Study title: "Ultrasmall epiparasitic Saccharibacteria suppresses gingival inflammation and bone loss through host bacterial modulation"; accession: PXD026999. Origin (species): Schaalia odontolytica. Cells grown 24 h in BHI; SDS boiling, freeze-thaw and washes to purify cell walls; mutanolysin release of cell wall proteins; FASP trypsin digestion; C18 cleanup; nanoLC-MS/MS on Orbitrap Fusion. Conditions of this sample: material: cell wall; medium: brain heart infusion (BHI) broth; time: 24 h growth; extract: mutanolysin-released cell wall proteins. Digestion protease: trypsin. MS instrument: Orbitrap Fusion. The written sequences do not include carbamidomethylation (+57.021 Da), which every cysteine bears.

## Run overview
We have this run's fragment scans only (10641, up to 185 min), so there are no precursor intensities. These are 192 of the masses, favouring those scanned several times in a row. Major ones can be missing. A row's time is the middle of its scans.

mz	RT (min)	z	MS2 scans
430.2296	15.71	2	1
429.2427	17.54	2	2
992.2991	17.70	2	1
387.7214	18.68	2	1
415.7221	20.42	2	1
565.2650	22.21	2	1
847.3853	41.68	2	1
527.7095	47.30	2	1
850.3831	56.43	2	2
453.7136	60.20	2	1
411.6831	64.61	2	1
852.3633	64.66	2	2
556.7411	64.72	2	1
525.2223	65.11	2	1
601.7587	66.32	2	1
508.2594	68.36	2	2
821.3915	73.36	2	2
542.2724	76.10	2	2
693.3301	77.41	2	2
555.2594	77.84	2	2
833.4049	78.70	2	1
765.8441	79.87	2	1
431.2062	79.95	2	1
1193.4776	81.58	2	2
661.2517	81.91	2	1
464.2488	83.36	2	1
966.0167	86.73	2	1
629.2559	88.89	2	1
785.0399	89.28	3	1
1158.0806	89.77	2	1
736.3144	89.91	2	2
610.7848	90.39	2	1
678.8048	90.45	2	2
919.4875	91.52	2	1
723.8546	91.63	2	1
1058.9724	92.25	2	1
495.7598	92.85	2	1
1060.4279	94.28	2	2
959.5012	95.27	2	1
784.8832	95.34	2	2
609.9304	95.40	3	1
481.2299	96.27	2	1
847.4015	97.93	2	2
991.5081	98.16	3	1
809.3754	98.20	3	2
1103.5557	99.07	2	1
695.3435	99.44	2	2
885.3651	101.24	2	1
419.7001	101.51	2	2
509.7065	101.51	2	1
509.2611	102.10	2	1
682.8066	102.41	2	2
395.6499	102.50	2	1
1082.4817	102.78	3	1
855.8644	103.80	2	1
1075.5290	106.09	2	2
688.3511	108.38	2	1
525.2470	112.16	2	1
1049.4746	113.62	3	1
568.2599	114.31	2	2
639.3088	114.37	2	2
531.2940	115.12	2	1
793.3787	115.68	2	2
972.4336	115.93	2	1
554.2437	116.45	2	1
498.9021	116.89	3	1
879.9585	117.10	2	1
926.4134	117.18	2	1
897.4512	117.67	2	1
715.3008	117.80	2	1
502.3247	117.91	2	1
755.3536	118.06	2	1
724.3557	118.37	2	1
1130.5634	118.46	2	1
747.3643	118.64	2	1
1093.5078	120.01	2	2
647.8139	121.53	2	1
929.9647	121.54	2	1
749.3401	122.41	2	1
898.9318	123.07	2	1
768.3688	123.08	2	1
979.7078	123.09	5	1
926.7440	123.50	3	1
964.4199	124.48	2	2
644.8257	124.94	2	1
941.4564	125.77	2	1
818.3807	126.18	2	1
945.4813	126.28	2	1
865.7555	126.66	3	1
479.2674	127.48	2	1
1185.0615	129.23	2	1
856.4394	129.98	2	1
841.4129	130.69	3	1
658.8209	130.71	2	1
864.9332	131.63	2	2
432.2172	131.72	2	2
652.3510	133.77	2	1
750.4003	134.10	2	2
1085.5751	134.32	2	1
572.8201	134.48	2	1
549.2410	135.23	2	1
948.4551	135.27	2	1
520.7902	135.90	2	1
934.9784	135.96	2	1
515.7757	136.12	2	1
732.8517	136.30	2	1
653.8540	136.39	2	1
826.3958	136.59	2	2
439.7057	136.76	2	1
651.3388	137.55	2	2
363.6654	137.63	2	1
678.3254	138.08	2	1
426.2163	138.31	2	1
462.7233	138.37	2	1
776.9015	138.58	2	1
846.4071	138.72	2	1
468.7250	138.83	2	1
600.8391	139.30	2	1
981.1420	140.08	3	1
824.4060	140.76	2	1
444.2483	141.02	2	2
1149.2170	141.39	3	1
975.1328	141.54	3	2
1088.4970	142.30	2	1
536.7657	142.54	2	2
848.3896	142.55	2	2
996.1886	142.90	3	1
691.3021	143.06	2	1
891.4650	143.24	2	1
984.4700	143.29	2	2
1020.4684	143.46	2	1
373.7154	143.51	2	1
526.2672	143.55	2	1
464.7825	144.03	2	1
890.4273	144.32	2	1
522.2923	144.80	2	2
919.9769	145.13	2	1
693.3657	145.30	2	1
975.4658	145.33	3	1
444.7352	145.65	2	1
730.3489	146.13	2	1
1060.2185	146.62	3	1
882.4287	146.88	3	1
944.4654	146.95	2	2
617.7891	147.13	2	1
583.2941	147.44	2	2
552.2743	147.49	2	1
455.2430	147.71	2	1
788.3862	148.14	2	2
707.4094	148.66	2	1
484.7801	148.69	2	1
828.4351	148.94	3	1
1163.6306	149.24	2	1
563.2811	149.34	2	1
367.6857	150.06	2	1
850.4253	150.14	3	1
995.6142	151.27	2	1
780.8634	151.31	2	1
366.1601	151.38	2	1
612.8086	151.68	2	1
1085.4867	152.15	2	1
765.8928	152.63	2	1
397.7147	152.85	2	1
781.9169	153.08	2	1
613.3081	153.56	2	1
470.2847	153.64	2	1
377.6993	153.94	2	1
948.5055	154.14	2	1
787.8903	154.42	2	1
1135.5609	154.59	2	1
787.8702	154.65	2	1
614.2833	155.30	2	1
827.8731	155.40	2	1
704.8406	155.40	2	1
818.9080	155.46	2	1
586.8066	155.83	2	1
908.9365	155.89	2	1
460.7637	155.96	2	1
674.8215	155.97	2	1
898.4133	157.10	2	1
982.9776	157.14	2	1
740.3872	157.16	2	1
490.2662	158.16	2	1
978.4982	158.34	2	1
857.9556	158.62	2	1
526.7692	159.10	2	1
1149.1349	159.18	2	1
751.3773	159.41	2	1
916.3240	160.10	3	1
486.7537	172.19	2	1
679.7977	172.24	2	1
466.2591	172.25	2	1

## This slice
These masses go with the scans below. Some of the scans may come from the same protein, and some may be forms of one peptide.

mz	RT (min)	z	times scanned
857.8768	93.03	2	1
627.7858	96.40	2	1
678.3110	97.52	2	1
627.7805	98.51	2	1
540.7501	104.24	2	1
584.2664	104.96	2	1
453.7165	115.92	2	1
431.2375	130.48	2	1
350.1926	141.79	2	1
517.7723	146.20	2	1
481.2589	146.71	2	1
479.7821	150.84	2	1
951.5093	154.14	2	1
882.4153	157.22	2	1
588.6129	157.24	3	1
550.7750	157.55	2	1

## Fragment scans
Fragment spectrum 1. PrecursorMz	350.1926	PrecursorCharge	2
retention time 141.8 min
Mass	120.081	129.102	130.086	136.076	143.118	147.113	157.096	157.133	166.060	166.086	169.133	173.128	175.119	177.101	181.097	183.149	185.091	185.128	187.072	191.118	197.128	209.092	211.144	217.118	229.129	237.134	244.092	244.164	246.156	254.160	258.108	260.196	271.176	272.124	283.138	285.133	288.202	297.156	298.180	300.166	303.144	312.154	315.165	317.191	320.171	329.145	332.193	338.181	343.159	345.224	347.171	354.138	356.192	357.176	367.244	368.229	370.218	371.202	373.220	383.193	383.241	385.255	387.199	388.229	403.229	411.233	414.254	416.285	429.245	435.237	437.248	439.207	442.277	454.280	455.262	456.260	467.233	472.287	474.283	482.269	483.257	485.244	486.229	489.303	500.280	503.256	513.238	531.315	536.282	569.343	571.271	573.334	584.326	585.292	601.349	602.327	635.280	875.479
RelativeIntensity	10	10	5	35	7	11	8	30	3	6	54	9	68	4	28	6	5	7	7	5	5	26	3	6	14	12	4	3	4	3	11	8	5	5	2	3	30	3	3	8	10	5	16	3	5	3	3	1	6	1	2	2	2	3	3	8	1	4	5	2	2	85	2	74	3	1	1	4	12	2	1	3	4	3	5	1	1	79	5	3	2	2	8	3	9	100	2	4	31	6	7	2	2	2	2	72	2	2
Shortlist:
1) PVDAAAR 99%
Annotated peaks: a2 = 169.133, y1 = 175.119, b2 = 197.128, y2-NH3 = 229.129, y2 = 246.156, int(DAA) = 258.108, y3-NH3 = 300.166, b3 = 312.154, y3 = 317.191, int(DAAA) = 329.145, int(VDAA) = 357.176, y4-H2O = 370.218, y4-NH3 = 371.202, b4 = 383.193, y4 = 388.229, y5-H2O = 485.244, y5-NH3 = 486.229, y5 = 503.256, y6-NH3 = 585.292, y6 = 602.327

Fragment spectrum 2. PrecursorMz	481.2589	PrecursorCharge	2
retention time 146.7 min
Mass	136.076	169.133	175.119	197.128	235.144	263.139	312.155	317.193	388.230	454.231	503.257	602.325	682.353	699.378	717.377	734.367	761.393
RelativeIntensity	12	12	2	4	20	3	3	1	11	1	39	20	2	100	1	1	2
Against scan 1, this peptide measures about 262.13 Da heavier. Recurring here: scan 1's y1, y3, y4, y5 and y6.
Shortlist:
1) YVPVDAAAR 99%
Annotated peaks: immonium Y = 136.076, int(VP-CO) = 169.133, y1 = 175.119, int(VP) = 197.128, a2 = 235.144, b2 = 263.139, int(PVD) = 312.155, y3 = 317.193, y4 = 388.230, int(PVDAA) = 454.231, y5 = 503.257, y6 = 602.325, y7-NH3 = 682.353, y7 = 699.378

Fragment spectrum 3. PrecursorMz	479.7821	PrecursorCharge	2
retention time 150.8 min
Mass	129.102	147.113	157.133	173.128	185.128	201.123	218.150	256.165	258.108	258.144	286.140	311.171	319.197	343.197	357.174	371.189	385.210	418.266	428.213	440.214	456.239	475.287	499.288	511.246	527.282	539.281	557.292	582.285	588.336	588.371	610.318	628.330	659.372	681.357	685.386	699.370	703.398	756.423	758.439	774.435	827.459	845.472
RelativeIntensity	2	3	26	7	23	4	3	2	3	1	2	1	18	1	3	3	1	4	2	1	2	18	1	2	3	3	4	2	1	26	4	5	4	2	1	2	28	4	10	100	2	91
Shortlist:
1) IAADLGVTAK 99%
Annotated peaks: y1-H2O = 129.102, y1 = 147.113, a2 = 157.133, b2 = 185.128, y2-NH3 = 201.123, y2 = 218.150, b3 = 256.165, int(AAD) = 258.108, int(GVT) = 258.144, int(DLG) = 286.140, y3 = 319.197, y7-H2O++ = 343.197, int(ADLG) = 357.174, b4 = 371.189, int(DLGV) = 385.210, y4 = 418.266, y5 = 475.287, y6 = 588.371, y7-H2O = 685.386, y7 = 703.398, y8-H2O = 756.423, y8 = 774.435, y9-H2O = 827.459, y9 = 845.472

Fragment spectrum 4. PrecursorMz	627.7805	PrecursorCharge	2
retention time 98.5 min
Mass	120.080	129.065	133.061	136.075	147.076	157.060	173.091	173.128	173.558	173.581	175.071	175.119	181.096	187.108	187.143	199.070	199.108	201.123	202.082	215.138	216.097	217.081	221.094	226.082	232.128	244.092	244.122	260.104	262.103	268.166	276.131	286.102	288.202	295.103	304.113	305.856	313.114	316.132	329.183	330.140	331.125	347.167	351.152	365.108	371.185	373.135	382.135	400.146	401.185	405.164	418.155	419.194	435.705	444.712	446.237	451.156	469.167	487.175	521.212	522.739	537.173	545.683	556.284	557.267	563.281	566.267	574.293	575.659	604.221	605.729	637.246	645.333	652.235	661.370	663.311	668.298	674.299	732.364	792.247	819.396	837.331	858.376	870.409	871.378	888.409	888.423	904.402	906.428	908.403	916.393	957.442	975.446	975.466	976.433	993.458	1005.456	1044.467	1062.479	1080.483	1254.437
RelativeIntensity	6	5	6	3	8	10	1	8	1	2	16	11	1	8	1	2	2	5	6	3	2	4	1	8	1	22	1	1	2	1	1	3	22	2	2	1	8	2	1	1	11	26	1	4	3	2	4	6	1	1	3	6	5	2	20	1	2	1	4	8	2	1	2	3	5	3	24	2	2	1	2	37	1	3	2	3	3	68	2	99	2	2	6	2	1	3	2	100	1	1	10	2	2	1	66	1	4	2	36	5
Shortlist:
1) SSSSSSSAQVGDR 99%
Annotated peaks: a2 = 147.076, b2-H2O = 157.060, b2 = 175.071, y1 = 175.119, b3-H2O = 244.092, b3 = 262.103, y3-NH3 = 330.140, b4-H2O = 331.125, y3 = 347.167, b5-H2O = 418.155, y9-H2O++ = 444.712, y4 = 446.237, y5-H2O = 556.284, y5-NH3 = 557.267, y5 = 574.293, y6 = 645.333, y7 = 732.364, y8 = 819.396, y9-H2O = 888.423, y9 = 906.428, b10 = 908.403, y10-H2O = 975.446, y10-NH3 = 976.433, y10 = 993.458, y11-H2O = 1062.479, y11 = 1080.483

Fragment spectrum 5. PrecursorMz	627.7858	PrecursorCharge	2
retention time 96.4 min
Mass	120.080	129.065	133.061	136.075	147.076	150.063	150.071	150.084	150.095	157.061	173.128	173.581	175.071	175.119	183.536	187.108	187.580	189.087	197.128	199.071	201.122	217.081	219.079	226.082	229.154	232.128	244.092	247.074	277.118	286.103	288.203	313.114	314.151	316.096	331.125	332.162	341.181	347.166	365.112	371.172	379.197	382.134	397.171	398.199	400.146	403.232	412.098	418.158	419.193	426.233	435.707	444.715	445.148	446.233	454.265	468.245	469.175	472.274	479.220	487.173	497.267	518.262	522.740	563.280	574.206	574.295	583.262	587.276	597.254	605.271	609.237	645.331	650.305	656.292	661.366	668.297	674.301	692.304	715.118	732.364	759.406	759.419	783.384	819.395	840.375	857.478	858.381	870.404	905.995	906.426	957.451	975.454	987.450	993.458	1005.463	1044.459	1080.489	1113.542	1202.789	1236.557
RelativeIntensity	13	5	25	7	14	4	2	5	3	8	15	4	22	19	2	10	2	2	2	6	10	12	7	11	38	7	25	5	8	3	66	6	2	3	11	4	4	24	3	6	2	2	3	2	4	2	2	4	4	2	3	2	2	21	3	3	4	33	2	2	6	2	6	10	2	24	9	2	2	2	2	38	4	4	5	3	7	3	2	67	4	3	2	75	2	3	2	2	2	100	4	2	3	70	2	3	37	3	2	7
Same precursor as scan 4, but 2 min earlier. Shared peaks include scan 4's y4, y5, y6, y7, y8, y9, y10 and y11.
Shortlist:
1) SSSSSSSAQVGDR 90%
Annotated peaks: a2 = 147.076, b2-H2O = 157.061, b2 = 175.071, y1 = 175.119, b3-H2O = 244.092, b4-H2O = 331.125, y3 = 347.166, b5-H2O = 418.158, y9-H2O++ = 444.715, y4 = 446.233, y5 = 574.295, y6 = 645.331, y7 = 732.364, y8 = 819.395, y9 = 906.426, y10-H2O = 975.454, y10 = 993.458, y11 = 1080.489

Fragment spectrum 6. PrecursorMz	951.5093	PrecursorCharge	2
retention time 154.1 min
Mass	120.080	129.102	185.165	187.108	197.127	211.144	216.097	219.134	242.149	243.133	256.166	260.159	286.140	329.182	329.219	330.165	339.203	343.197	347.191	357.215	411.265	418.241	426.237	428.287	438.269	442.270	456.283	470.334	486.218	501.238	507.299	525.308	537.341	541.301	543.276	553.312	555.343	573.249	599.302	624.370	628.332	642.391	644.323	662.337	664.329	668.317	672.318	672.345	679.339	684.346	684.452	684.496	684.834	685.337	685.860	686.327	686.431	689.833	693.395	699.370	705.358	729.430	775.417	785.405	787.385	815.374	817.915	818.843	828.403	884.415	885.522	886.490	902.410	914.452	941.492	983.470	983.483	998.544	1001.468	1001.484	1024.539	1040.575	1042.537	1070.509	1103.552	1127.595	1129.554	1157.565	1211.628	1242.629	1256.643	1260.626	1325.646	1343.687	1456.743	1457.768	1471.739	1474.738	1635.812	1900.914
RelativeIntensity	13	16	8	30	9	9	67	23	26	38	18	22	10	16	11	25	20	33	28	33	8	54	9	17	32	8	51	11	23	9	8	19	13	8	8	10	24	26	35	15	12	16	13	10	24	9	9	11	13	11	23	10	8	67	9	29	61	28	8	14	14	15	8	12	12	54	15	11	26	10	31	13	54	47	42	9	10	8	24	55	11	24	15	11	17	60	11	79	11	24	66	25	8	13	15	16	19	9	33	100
Shortlist:
1) VSLGVVSPTSAEITDVSQL 99%
Annotated peaks: b2 = 187.108, y2-H2O = 242.149, y2-NH3 = 243.133, int(GVV) = 256.166, y2 = 260.159, int(SPT) = 286.140, y3-H2O = 329.182, a4 = 329.219, y3-NH3 = 330.165, b4-H2O = 339.203, int(GVVS) = 343.197, y3 = 347.191, b4 = 357.215, a5 = 428.287, b5-H2O = 438.269, b5 = 456.283, int(PTSAE) = 486.218, b6-H2O = 537.341, y5-H2O = 543.276, b6 = 555.343, int(PTSAEI) = 599.302, b7-H2O = 624.370, b7 = 642.391, y6-H2O = 644.323, y6 = 662.337, y7 = 775.417, b11 = 998.544, b12 = 1127.595, y12-H2O = 1242.629, y12 = 1260.626, b15 = 1456.743

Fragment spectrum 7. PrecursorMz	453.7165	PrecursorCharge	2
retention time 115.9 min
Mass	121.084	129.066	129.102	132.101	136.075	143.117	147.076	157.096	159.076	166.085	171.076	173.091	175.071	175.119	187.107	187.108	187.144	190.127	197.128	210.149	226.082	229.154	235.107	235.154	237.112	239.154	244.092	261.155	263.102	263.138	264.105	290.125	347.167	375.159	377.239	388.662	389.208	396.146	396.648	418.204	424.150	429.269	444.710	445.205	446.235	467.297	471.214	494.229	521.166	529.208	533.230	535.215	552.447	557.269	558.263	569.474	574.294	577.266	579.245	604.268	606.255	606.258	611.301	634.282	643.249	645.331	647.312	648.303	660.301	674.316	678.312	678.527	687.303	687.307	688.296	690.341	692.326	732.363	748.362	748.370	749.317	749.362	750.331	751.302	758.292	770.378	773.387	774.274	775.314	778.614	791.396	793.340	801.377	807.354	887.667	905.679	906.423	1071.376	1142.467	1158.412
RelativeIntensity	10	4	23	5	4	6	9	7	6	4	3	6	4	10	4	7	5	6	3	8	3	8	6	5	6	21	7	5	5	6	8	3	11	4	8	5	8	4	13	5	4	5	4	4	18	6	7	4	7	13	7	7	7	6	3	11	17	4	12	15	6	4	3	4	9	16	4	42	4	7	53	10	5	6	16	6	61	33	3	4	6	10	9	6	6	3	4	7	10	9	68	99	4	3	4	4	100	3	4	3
Against scan 4, this peptide measures about 348.13 Da lighter. Shared peaks include that scan's b2, y1, y3, y4, y5, y6 and y7.
Shortlist:
1) SSSAQVGDR 90%
Annotated peaks: a2 = 147.076, b2 = 175.071, y1 = 175.119, b3-H2O = 244.092, y3 = 347.167, precursor-H2O++ = 444.710, precursor-NH3++ = 445.205, y4 = 446.235, y5-NH3 = 557.269, y5 = 574.294, y6 = 645.331, y7 = 732.363, y8-H2O = 801.377, precursor = 906.423

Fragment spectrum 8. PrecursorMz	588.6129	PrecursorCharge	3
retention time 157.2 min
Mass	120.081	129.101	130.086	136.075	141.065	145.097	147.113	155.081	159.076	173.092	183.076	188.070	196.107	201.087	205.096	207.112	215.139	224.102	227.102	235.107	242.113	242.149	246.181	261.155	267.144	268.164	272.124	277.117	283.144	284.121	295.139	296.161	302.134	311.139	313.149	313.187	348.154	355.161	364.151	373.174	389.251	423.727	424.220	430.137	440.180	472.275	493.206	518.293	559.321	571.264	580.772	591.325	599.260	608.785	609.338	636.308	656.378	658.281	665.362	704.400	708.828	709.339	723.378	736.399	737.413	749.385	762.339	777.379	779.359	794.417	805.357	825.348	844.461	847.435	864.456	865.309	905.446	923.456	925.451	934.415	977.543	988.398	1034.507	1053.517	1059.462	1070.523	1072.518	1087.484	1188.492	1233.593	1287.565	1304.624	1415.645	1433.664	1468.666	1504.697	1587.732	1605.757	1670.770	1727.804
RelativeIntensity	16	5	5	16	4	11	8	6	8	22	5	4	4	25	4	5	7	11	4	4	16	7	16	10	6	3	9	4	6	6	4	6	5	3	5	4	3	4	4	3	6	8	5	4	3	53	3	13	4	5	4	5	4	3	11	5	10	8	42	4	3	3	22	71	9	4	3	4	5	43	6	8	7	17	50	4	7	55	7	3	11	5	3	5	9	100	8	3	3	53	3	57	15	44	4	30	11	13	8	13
Shortlist:
1) GTTAEAYFEANHPEVK 99%
Annotated peaks: immonium F = 120.081, y1-H2O = 129.101, y1-NH3 = 130.086, immonium Y = 136.075, b2-H2O = 141.065, int(TA-CO) = 145.097, y1 = 147.113, int(TA-H2O) = 155.081, b2 = 159.076, int(TA) = 173.092, int(AE-H2O) = 183.076, int(AE) = 201.087, int(AY-CO) = 207.112, int(PE) = 227.102, int(AY) = 235.107, b3-H2O = 242.113, y2 = 246.181, int(AEA) = 272.124, int(FE) = 277.117, int(YF-CO) = 283.144, int(TAE-H2O) = 284.121, int(TAE) = 302.134, int(YF) = 311.139, b4-H2O = 313.149, int(FEA) = 348.154, int(EAY) = 364.151, int(TAEA) = 373.174, int(YFE) = 440.180, y4 = 472.275, y5-H2O = 591.325, y10-NH3++ = 608.785, y5 = 609.338, y12-NH3++ = 708.828, y6 = 723.378, y7 = 794.417, y8-H2O = 905.446, y8 = 923.456, y9 = 1070.523, y10 = 1233.593, y11 = 1304.624, y12-H2O = 1415.645, y12 = 1433.664, y13 = 1504.697, y14-H2O = 1587.732, y14 = 1605.757

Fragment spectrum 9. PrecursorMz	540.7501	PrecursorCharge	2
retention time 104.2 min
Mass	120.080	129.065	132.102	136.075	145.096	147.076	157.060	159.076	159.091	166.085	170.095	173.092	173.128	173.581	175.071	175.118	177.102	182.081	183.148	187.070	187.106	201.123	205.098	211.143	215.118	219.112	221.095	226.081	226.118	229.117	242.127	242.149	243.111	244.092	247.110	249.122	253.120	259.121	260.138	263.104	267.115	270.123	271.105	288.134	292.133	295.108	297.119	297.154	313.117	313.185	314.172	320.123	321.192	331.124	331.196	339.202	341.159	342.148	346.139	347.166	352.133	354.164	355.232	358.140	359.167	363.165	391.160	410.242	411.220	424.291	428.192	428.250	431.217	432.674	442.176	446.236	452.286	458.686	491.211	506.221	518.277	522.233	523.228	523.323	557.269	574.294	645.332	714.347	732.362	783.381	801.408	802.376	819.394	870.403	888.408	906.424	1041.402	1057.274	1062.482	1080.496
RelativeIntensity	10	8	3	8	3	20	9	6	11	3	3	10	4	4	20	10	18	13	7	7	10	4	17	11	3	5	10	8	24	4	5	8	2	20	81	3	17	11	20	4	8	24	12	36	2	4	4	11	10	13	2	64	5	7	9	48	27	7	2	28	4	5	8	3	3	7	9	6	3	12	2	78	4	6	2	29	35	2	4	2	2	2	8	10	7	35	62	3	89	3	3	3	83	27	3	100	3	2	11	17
Compared with scan 4, this peptide measures about 174.06 Da lighter. The peaks in common include scan 4's y1, y3, y4, y5, y6, y7, y8 and y9.
Shortlist:
1) SSSSSAQVGDR 99%
Annotated peaks: a2 = 147.076, b2-H2O = 157.060, b2 = 175.071, y1 = 175.118, b3-H2O = 244.092, b4-H2O = 331.124, y3 = 347.166, y4 = 446.236, y5-NH3 = 557.269, y5 = 574.294, y6 = 645.332, y7-H2O = 714.347, y7 = 732.362, y8 = 819.394, y9-H2O = 888.408, y9 = 906.424, precursor = 1080.496

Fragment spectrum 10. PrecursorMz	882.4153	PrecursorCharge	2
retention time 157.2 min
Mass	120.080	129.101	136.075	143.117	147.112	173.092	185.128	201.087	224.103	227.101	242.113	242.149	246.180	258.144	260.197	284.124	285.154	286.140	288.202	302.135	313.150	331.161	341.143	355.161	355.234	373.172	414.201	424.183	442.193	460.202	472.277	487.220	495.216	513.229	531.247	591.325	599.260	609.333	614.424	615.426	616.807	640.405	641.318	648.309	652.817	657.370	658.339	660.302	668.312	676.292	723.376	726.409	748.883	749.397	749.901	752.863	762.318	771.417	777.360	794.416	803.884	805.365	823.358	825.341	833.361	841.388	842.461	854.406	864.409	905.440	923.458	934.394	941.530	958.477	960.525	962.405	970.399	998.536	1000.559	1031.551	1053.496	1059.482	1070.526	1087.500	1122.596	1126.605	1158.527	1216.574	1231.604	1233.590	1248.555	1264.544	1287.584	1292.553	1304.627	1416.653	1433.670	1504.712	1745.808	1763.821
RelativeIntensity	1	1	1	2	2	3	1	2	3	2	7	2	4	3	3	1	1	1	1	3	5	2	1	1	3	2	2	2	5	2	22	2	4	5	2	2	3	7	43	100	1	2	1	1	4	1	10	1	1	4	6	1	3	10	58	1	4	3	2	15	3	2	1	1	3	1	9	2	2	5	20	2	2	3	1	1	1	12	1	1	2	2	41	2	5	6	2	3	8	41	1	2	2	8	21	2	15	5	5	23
Same neutral mass as scan 8, at another charge and at about the same time. The peaks in common include scan 8's y6, y7, y8, y9, y10, y11, y12 and y13.
Shortlist:
1) GTTAEAYFEANHPEVK 99%
Annotated peaks: immonium F = 120.080, y1-H2O = 129.101, immonium Y = 136.075, y1 = 147.112, int(TA) = 173.092, int(AE) = 201.087, int(PE) = 227.101, b3-H2O = 242.113, y2 = 246.180, int(TAE-H2O) = 284.124, int(TAE) = 302.135, b4-H2O = 313.150, b4 = 331.161, int(TAEA) = 373.172, b5-H2O = 442.193, b5 = 460.202, y4 = 472.277, b6-H2O = 513.229, b6 = 531.247, y5-H2O = 591.325, y5 = 609.333, y11++ = 652.817, b7-H2O = 676.292, y6 = 723.376, y13++ = 752.863, y7 = 794.416, b8-H2O = 823.358, y8-H2O = 905.440, y8 = 923.458, y9-NH3 = 1053.496, y9 = 1070.526, y10-NH3 = 1216.574, y10 = 1233.590, y11-NH3 = 1287.584, b12 = 1292.553, y11 = 1304.627, y12-NH3 = 1416.653, y12 = 1433.670, y13 = 1504.712, precursor = 1763.821

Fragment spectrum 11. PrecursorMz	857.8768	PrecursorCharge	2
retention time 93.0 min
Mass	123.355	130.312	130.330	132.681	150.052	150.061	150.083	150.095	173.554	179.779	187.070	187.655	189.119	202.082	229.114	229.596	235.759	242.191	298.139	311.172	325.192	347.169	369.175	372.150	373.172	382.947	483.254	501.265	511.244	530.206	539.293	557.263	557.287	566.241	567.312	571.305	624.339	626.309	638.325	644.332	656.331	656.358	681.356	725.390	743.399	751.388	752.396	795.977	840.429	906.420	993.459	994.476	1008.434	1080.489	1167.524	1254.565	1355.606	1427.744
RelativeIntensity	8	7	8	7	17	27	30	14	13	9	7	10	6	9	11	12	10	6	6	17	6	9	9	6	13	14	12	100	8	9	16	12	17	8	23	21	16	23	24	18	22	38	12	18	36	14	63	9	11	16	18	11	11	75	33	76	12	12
Relative to scan 5, this peptide measures about 460.18 Da heavier. The peaks in common include scan 5's y3, y9, y10 and y11.
Shortlist:
1) SGGASTSSSSSSSAQVGDR 90%
Annotated peaks: b3 = 202.082, y3 = 347.169, y5-NH3 = 557.263, y9 = 906.420, y10 = 993.459, y11 = 1080.489, y12 = 1167.524, y13 = 1254.565, y14 = 1355.606

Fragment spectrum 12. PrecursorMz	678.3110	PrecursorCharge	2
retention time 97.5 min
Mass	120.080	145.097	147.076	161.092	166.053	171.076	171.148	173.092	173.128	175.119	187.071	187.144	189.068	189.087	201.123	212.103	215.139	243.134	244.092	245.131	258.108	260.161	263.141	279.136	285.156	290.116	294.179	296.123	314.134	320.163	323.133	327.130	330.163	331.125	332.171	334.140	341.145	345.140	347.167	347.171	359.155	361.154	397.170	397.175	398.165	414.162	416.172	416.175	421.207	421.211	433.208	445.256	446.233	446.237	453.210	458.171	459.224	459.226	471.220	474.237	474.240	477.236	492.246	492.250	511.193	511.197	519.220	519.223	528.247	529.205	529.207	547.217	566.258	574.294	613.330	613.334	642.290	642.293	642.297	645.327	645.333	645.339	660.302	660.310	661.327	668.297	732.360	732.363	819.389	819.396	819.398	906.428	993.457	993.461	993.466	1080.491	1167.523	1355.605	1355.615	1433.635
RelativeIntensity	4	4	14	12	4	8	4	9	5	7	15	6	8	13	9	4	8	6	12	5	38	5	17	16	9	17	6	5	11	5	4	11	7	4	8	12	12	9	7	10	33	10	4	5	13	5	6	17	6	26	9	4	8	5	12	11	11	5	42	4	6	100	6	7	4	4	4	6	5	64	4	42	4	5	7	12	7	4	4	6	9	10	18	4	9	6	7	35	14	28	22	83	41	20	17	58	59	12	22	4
Against scan 5, the neutral mass is about 101.05 Da heavier. Shared peaks include scan 5's y4, y5, y6, y7, y8, y9, y10 and y11.
Shortlist:
1) TSSSSSSSAQVGDR 90%
Annotated peaks: a2 = 161.092, b2-H2O = 171.076, y1 = 175.119, b2 = 189.087, b3-H2O = 258.108, int(QVG) = 285.156, b4-H2O = 345.140, y3 = 347.167, y4 = 446.237, y5 = 574.294, y6 = 645.333, y7 = 732.363, y8 = 819.396, y9 = 906.428, y10 = 993.461, y11 = 1080.491, y12 = 1167.523, precursor = 1355.605

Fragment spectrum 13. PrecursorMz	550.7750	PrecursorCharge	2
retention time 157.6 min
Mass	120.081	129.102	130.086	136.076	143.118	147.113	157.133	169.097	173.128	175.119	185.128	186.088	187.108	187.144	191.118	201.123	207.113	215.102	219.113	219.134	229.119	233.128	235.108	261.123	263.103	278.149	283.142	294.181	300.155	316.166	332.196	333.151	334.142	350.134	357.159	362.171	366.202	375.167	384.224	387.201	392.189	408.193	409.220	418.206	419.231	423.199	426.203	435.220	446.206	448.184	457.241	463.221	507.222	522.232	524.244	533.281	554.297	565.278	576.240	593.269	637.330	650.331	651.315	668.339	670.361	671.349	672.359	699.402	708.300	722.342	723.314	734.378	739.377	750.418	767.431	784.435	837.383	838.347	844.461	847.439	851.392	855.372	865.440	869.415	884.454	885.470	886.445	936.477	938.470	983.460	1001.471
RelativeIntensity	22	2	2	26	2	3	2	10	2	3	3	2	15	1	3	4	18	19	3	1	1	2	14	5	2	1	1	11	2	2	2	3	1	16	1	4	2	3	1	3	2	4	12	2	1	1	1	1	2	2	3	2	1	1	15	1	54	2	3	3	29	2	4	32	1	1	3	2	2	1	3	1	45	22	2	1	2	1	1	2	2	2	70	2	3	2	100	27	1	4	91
Shortlist:
1) VDFANPYFK 99%
Annotated peaks: immonium F = 120.081, y1-H2O = 129.102, y1-NH3 = 130.086, immonium Y = 136.076, y1 = 147.113, int(AN) = 186.088, a2 = 187.108, int(FA-CO) = 191.118, b2 = 215.102, int(FA) = 219.113, int(PY-CO) = 233.128, int(DF-CO) = 235.108, int(PY) = 261.123, int(DF) = 263.103, int(ANP) = 283.142, y2 = 294.181, int(DFA) = 334.142, b3 = 362.171, int(NPY) = 375.167, int(PYF) = 408.193, int(ANPY) = 446.206, int(DFAN) = 448.184, y3 = 457.241, int(NPYF) = 522.232, y4 = 554.297, y5-NH3 = 651.315, y5 = 668.339, y6 = 739.377, y7-NH3 = 869.415, y7 = 886.445, y8-H2O = 983.460, y8 = 1001.471

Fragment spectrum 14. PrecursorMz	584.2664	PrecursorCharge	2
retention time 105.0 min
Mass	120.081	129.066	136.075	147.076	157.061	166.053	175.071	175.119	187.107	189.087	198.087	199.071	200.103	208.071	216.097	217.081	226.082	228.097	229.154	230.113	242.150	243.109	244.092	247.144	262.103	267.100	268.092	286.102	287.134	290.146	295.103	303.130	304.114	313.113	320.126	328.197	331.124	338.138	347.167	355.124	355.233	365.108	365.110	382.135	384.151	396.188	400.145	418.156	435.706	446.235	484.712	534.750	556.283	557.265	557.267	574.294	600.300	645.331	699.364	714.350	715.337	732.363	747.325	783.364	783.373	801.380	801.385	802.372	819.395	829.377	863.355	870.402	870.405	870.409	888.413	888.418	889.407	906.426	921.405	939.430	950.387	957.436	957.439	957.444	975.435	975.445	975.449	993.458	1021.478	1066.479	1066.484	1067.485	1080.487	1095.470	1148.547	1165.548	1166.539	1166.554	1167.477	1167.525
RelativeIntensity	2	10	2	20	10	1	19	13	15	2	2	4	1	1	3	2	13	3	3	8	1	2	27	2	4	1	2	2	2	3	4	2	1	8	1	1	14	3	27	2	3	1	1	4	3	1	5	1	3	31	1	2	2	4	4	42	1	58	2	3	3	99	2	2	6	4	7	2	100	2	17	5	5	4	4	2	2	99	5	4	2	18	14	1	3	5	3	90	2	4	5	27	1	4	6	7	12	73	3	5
Compared with scan 4, this peptide measures about 87.03 Da lighter. The peaks in common include that scan's y4, y5, y6, y7, y8, y9, y10 and y11.
Shortlist:
1) SSSSSSAQVGDR 99%
Annotated peaks: a2 = 147.076, b2-H2O = 157.061, b2 = 175.071, y1 = 175.119, int(AQ) = 200.103, b3-H2O = 244.092, b3 = 262.103, int(SAQ) = 287.134, y2 = 290.146, b4-H2O = 331.124, y3 = 347.167, b5-H2O = 418.156, y4 = 446.235, y5-H2O = 556.283, y5-NH3 = 557.267, y5 = 574.294, y6 = 645.331, y7-H2O = 714.350, y7-NH3 = 715.337, y7 = 732.363, y8-H2O = 801.385, y8-NH3 = 802.372, y8 = 819.395, y9-H2O = 888.418, y9-NH3 = 889.407, y9 = 906.426, y10-H2O = 975.449, y10 = 993.458, y11 = 1080.487, precursor = 1167.525

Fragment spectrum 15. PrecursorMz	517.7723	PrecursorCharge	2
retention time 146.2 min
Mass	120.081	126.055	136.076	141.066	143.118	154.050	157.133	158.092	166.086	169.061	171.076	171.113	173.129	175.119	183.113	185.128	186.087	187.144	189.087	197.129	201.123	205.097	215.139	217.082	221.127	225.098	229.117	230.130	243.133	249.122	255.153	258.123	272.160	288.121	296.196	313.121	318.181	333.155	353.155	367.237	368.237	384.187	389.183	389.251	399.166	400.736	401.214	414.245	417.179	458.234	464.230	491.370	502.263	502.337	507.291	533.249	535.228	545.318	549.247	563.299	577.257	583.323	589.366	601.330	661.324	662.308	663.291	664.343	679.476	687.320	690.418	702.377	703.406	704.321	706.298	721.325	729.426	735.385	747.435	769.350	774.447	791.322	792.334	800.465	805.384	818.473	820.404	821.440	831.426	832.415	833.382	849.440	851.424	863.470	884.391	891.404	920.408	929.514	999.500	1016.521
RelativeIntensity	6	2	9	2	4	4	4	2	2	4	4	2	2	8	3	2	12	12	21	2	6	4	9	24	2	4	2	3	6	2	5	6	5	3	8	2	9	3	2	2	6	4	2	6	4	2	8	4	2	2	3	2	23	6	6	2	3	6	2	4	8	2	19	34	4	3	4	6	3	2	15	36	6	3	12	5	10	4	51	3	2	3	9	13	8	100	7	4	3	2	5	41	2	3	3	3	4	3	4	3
Shortlist:
1) ANFTVTPER 90%
Annotated peaks: immonium F = 120.081, a2 = 158.092, b2-NH3 = 169.061, y1 = 175.119, b2 = 186.087, b3 = 333.155, y3-NH3 = 384.187, y3 = 401.214, b4-NH3 = 417.179, y4 = 502.263, y5-H2O = 583.323, y5 = 601.330, y6 = 702.377, y7-NH3 = 832.415, y7 = 849.440

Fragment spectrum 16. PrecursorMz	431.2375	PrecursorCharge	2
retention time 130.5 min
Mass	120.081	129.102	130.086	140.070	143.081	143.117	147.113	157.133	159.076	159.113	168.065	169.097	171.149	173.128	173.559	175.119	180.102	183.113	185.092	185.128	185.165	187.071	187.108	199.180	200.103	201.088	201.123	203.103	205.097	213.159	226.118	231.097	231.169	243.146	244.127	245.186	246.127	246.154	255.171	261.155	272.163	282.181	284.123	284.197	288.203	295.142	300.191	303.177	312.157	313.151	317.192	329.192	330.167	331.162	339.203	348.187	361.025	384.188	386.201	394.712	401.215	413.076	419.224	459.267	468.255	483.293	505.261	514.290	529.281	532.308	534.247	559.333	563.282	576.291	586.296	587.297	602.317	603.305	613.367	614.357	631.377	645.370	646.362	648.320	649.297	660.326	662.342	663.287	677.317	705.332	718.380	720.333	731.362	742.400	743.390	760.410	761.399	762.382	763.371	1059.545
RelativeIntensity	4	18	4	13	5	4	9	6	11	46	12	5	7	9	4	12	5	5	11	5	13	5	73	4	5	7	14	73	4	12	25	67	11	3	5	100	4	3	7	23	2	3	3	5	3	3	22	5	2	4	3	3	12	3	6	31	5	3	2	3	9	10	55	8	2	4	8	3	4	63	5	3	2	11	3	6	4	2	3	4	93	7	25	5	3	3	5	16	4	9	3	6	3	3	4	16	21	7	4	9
Shortlist:
1) TEVLASNK 99%
Annotated peaks: y1-H2O = 129.102, y1-NH3 = 130.086, y1 = 147.113, a2 = 203.103, b2 = 231.097, y2-H2O = 243.146, y2-NH3 = 244.127, y2 = 261.155, int(VLA) = 284.197, b3-H2O = 312.157, b3 = 330.167, y3-NH3 = 331.162, y3 = 348.187, int(LASN) = 386.201, y4-H2O = 401.215, y4 = 419.224, b5 = 514.290, y5 = 532.308, y6-H2O = 613.367, y6 = 631.377, y7-NH3 = 743.390

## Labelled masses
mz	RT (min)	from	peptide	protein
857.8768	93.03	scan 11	SGGASTSSSSSSSAQVGDR	Amino acid ABC transporter substrate-binding protein (A0A0V8RZA4)
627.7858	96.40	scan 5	SSSSSSSAQVGDR	Amino acid ABC transporter substrate-binding protein (A0A0V8RZA4)
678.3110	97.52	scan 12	TSSSSSSSAQVGDR	Amino acid ABC transporter substrate-binding protein (A0A0V8RZA4)
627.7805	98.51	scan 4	SSSSSSSAQVGDR	Amino acid ABC transporter substrate-binding protein (A0A0V8RZA4)
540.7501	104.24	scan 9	SSSSSAQVGDR	Amino acid ABC transporter substrate-binding protein (A0A0V8RZA4)
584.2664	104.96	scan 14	SSSSSSAQVGDR	Amino acid ABC transporter substrate-binding protein (A0A0V8RZA4)
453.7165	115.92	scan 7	SSSAQVGDR	Amino acid ABC transporter substrate-binding protein (A0A0V8RZA4)
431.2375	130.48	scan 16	TEVLASNK	Amino acid ABC transporter substrate-binding protein (A0A0V8RZA4)
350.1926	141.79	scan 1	PVDAAAR	Amino acid ABC transporter substrate-binding protein (A0A0V8RZA4)
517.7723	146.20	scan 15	ANFTVTPER	Amino acid ABC transporter substrate-binding protein (A0A0V8RZA4)
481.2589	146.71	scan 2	YVPVDAAAR	Amino acid ABC transporter substrate-binding protein (A0A0V8RZA4)
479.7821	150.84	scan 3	IAADLGVTAK	Amino acid ABC transporter substrate-binding protein (A0A0V8RZA4)
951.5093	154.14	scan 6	VSLGVVSPTSAEITDVSQL	Amino acid ABC transporter substrate-binding protein (A0A0V8RZA4)
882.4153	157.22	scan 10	GTTAEAYFEANHPEVK	Amino acid ABC transporter substrate-binding protein (A0A0V8RZA4)
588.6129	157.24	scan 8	GTTAEAYFEANHPEVK	Amino acid ABC transporter substrate-binding protein (A0A0V8RZA4)
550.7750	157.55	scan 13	VDFANPYFK	Amino acid ABC transporter substrate-binding protein (A0A0V8RZA4)

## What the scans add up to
- Scans 1, 2, 3, 4, 5, 6, 7, 8, 9, 10, 11, 12, 13, 14, 15 and 16: 14 peptides of Amino acid ABC transporter substrate-binding protein (APY09_03255, A0A0V8RZA4). These scans cover residues 31-49, 91-117, 123-131, 135-162 and 172-187 of its 300 residues.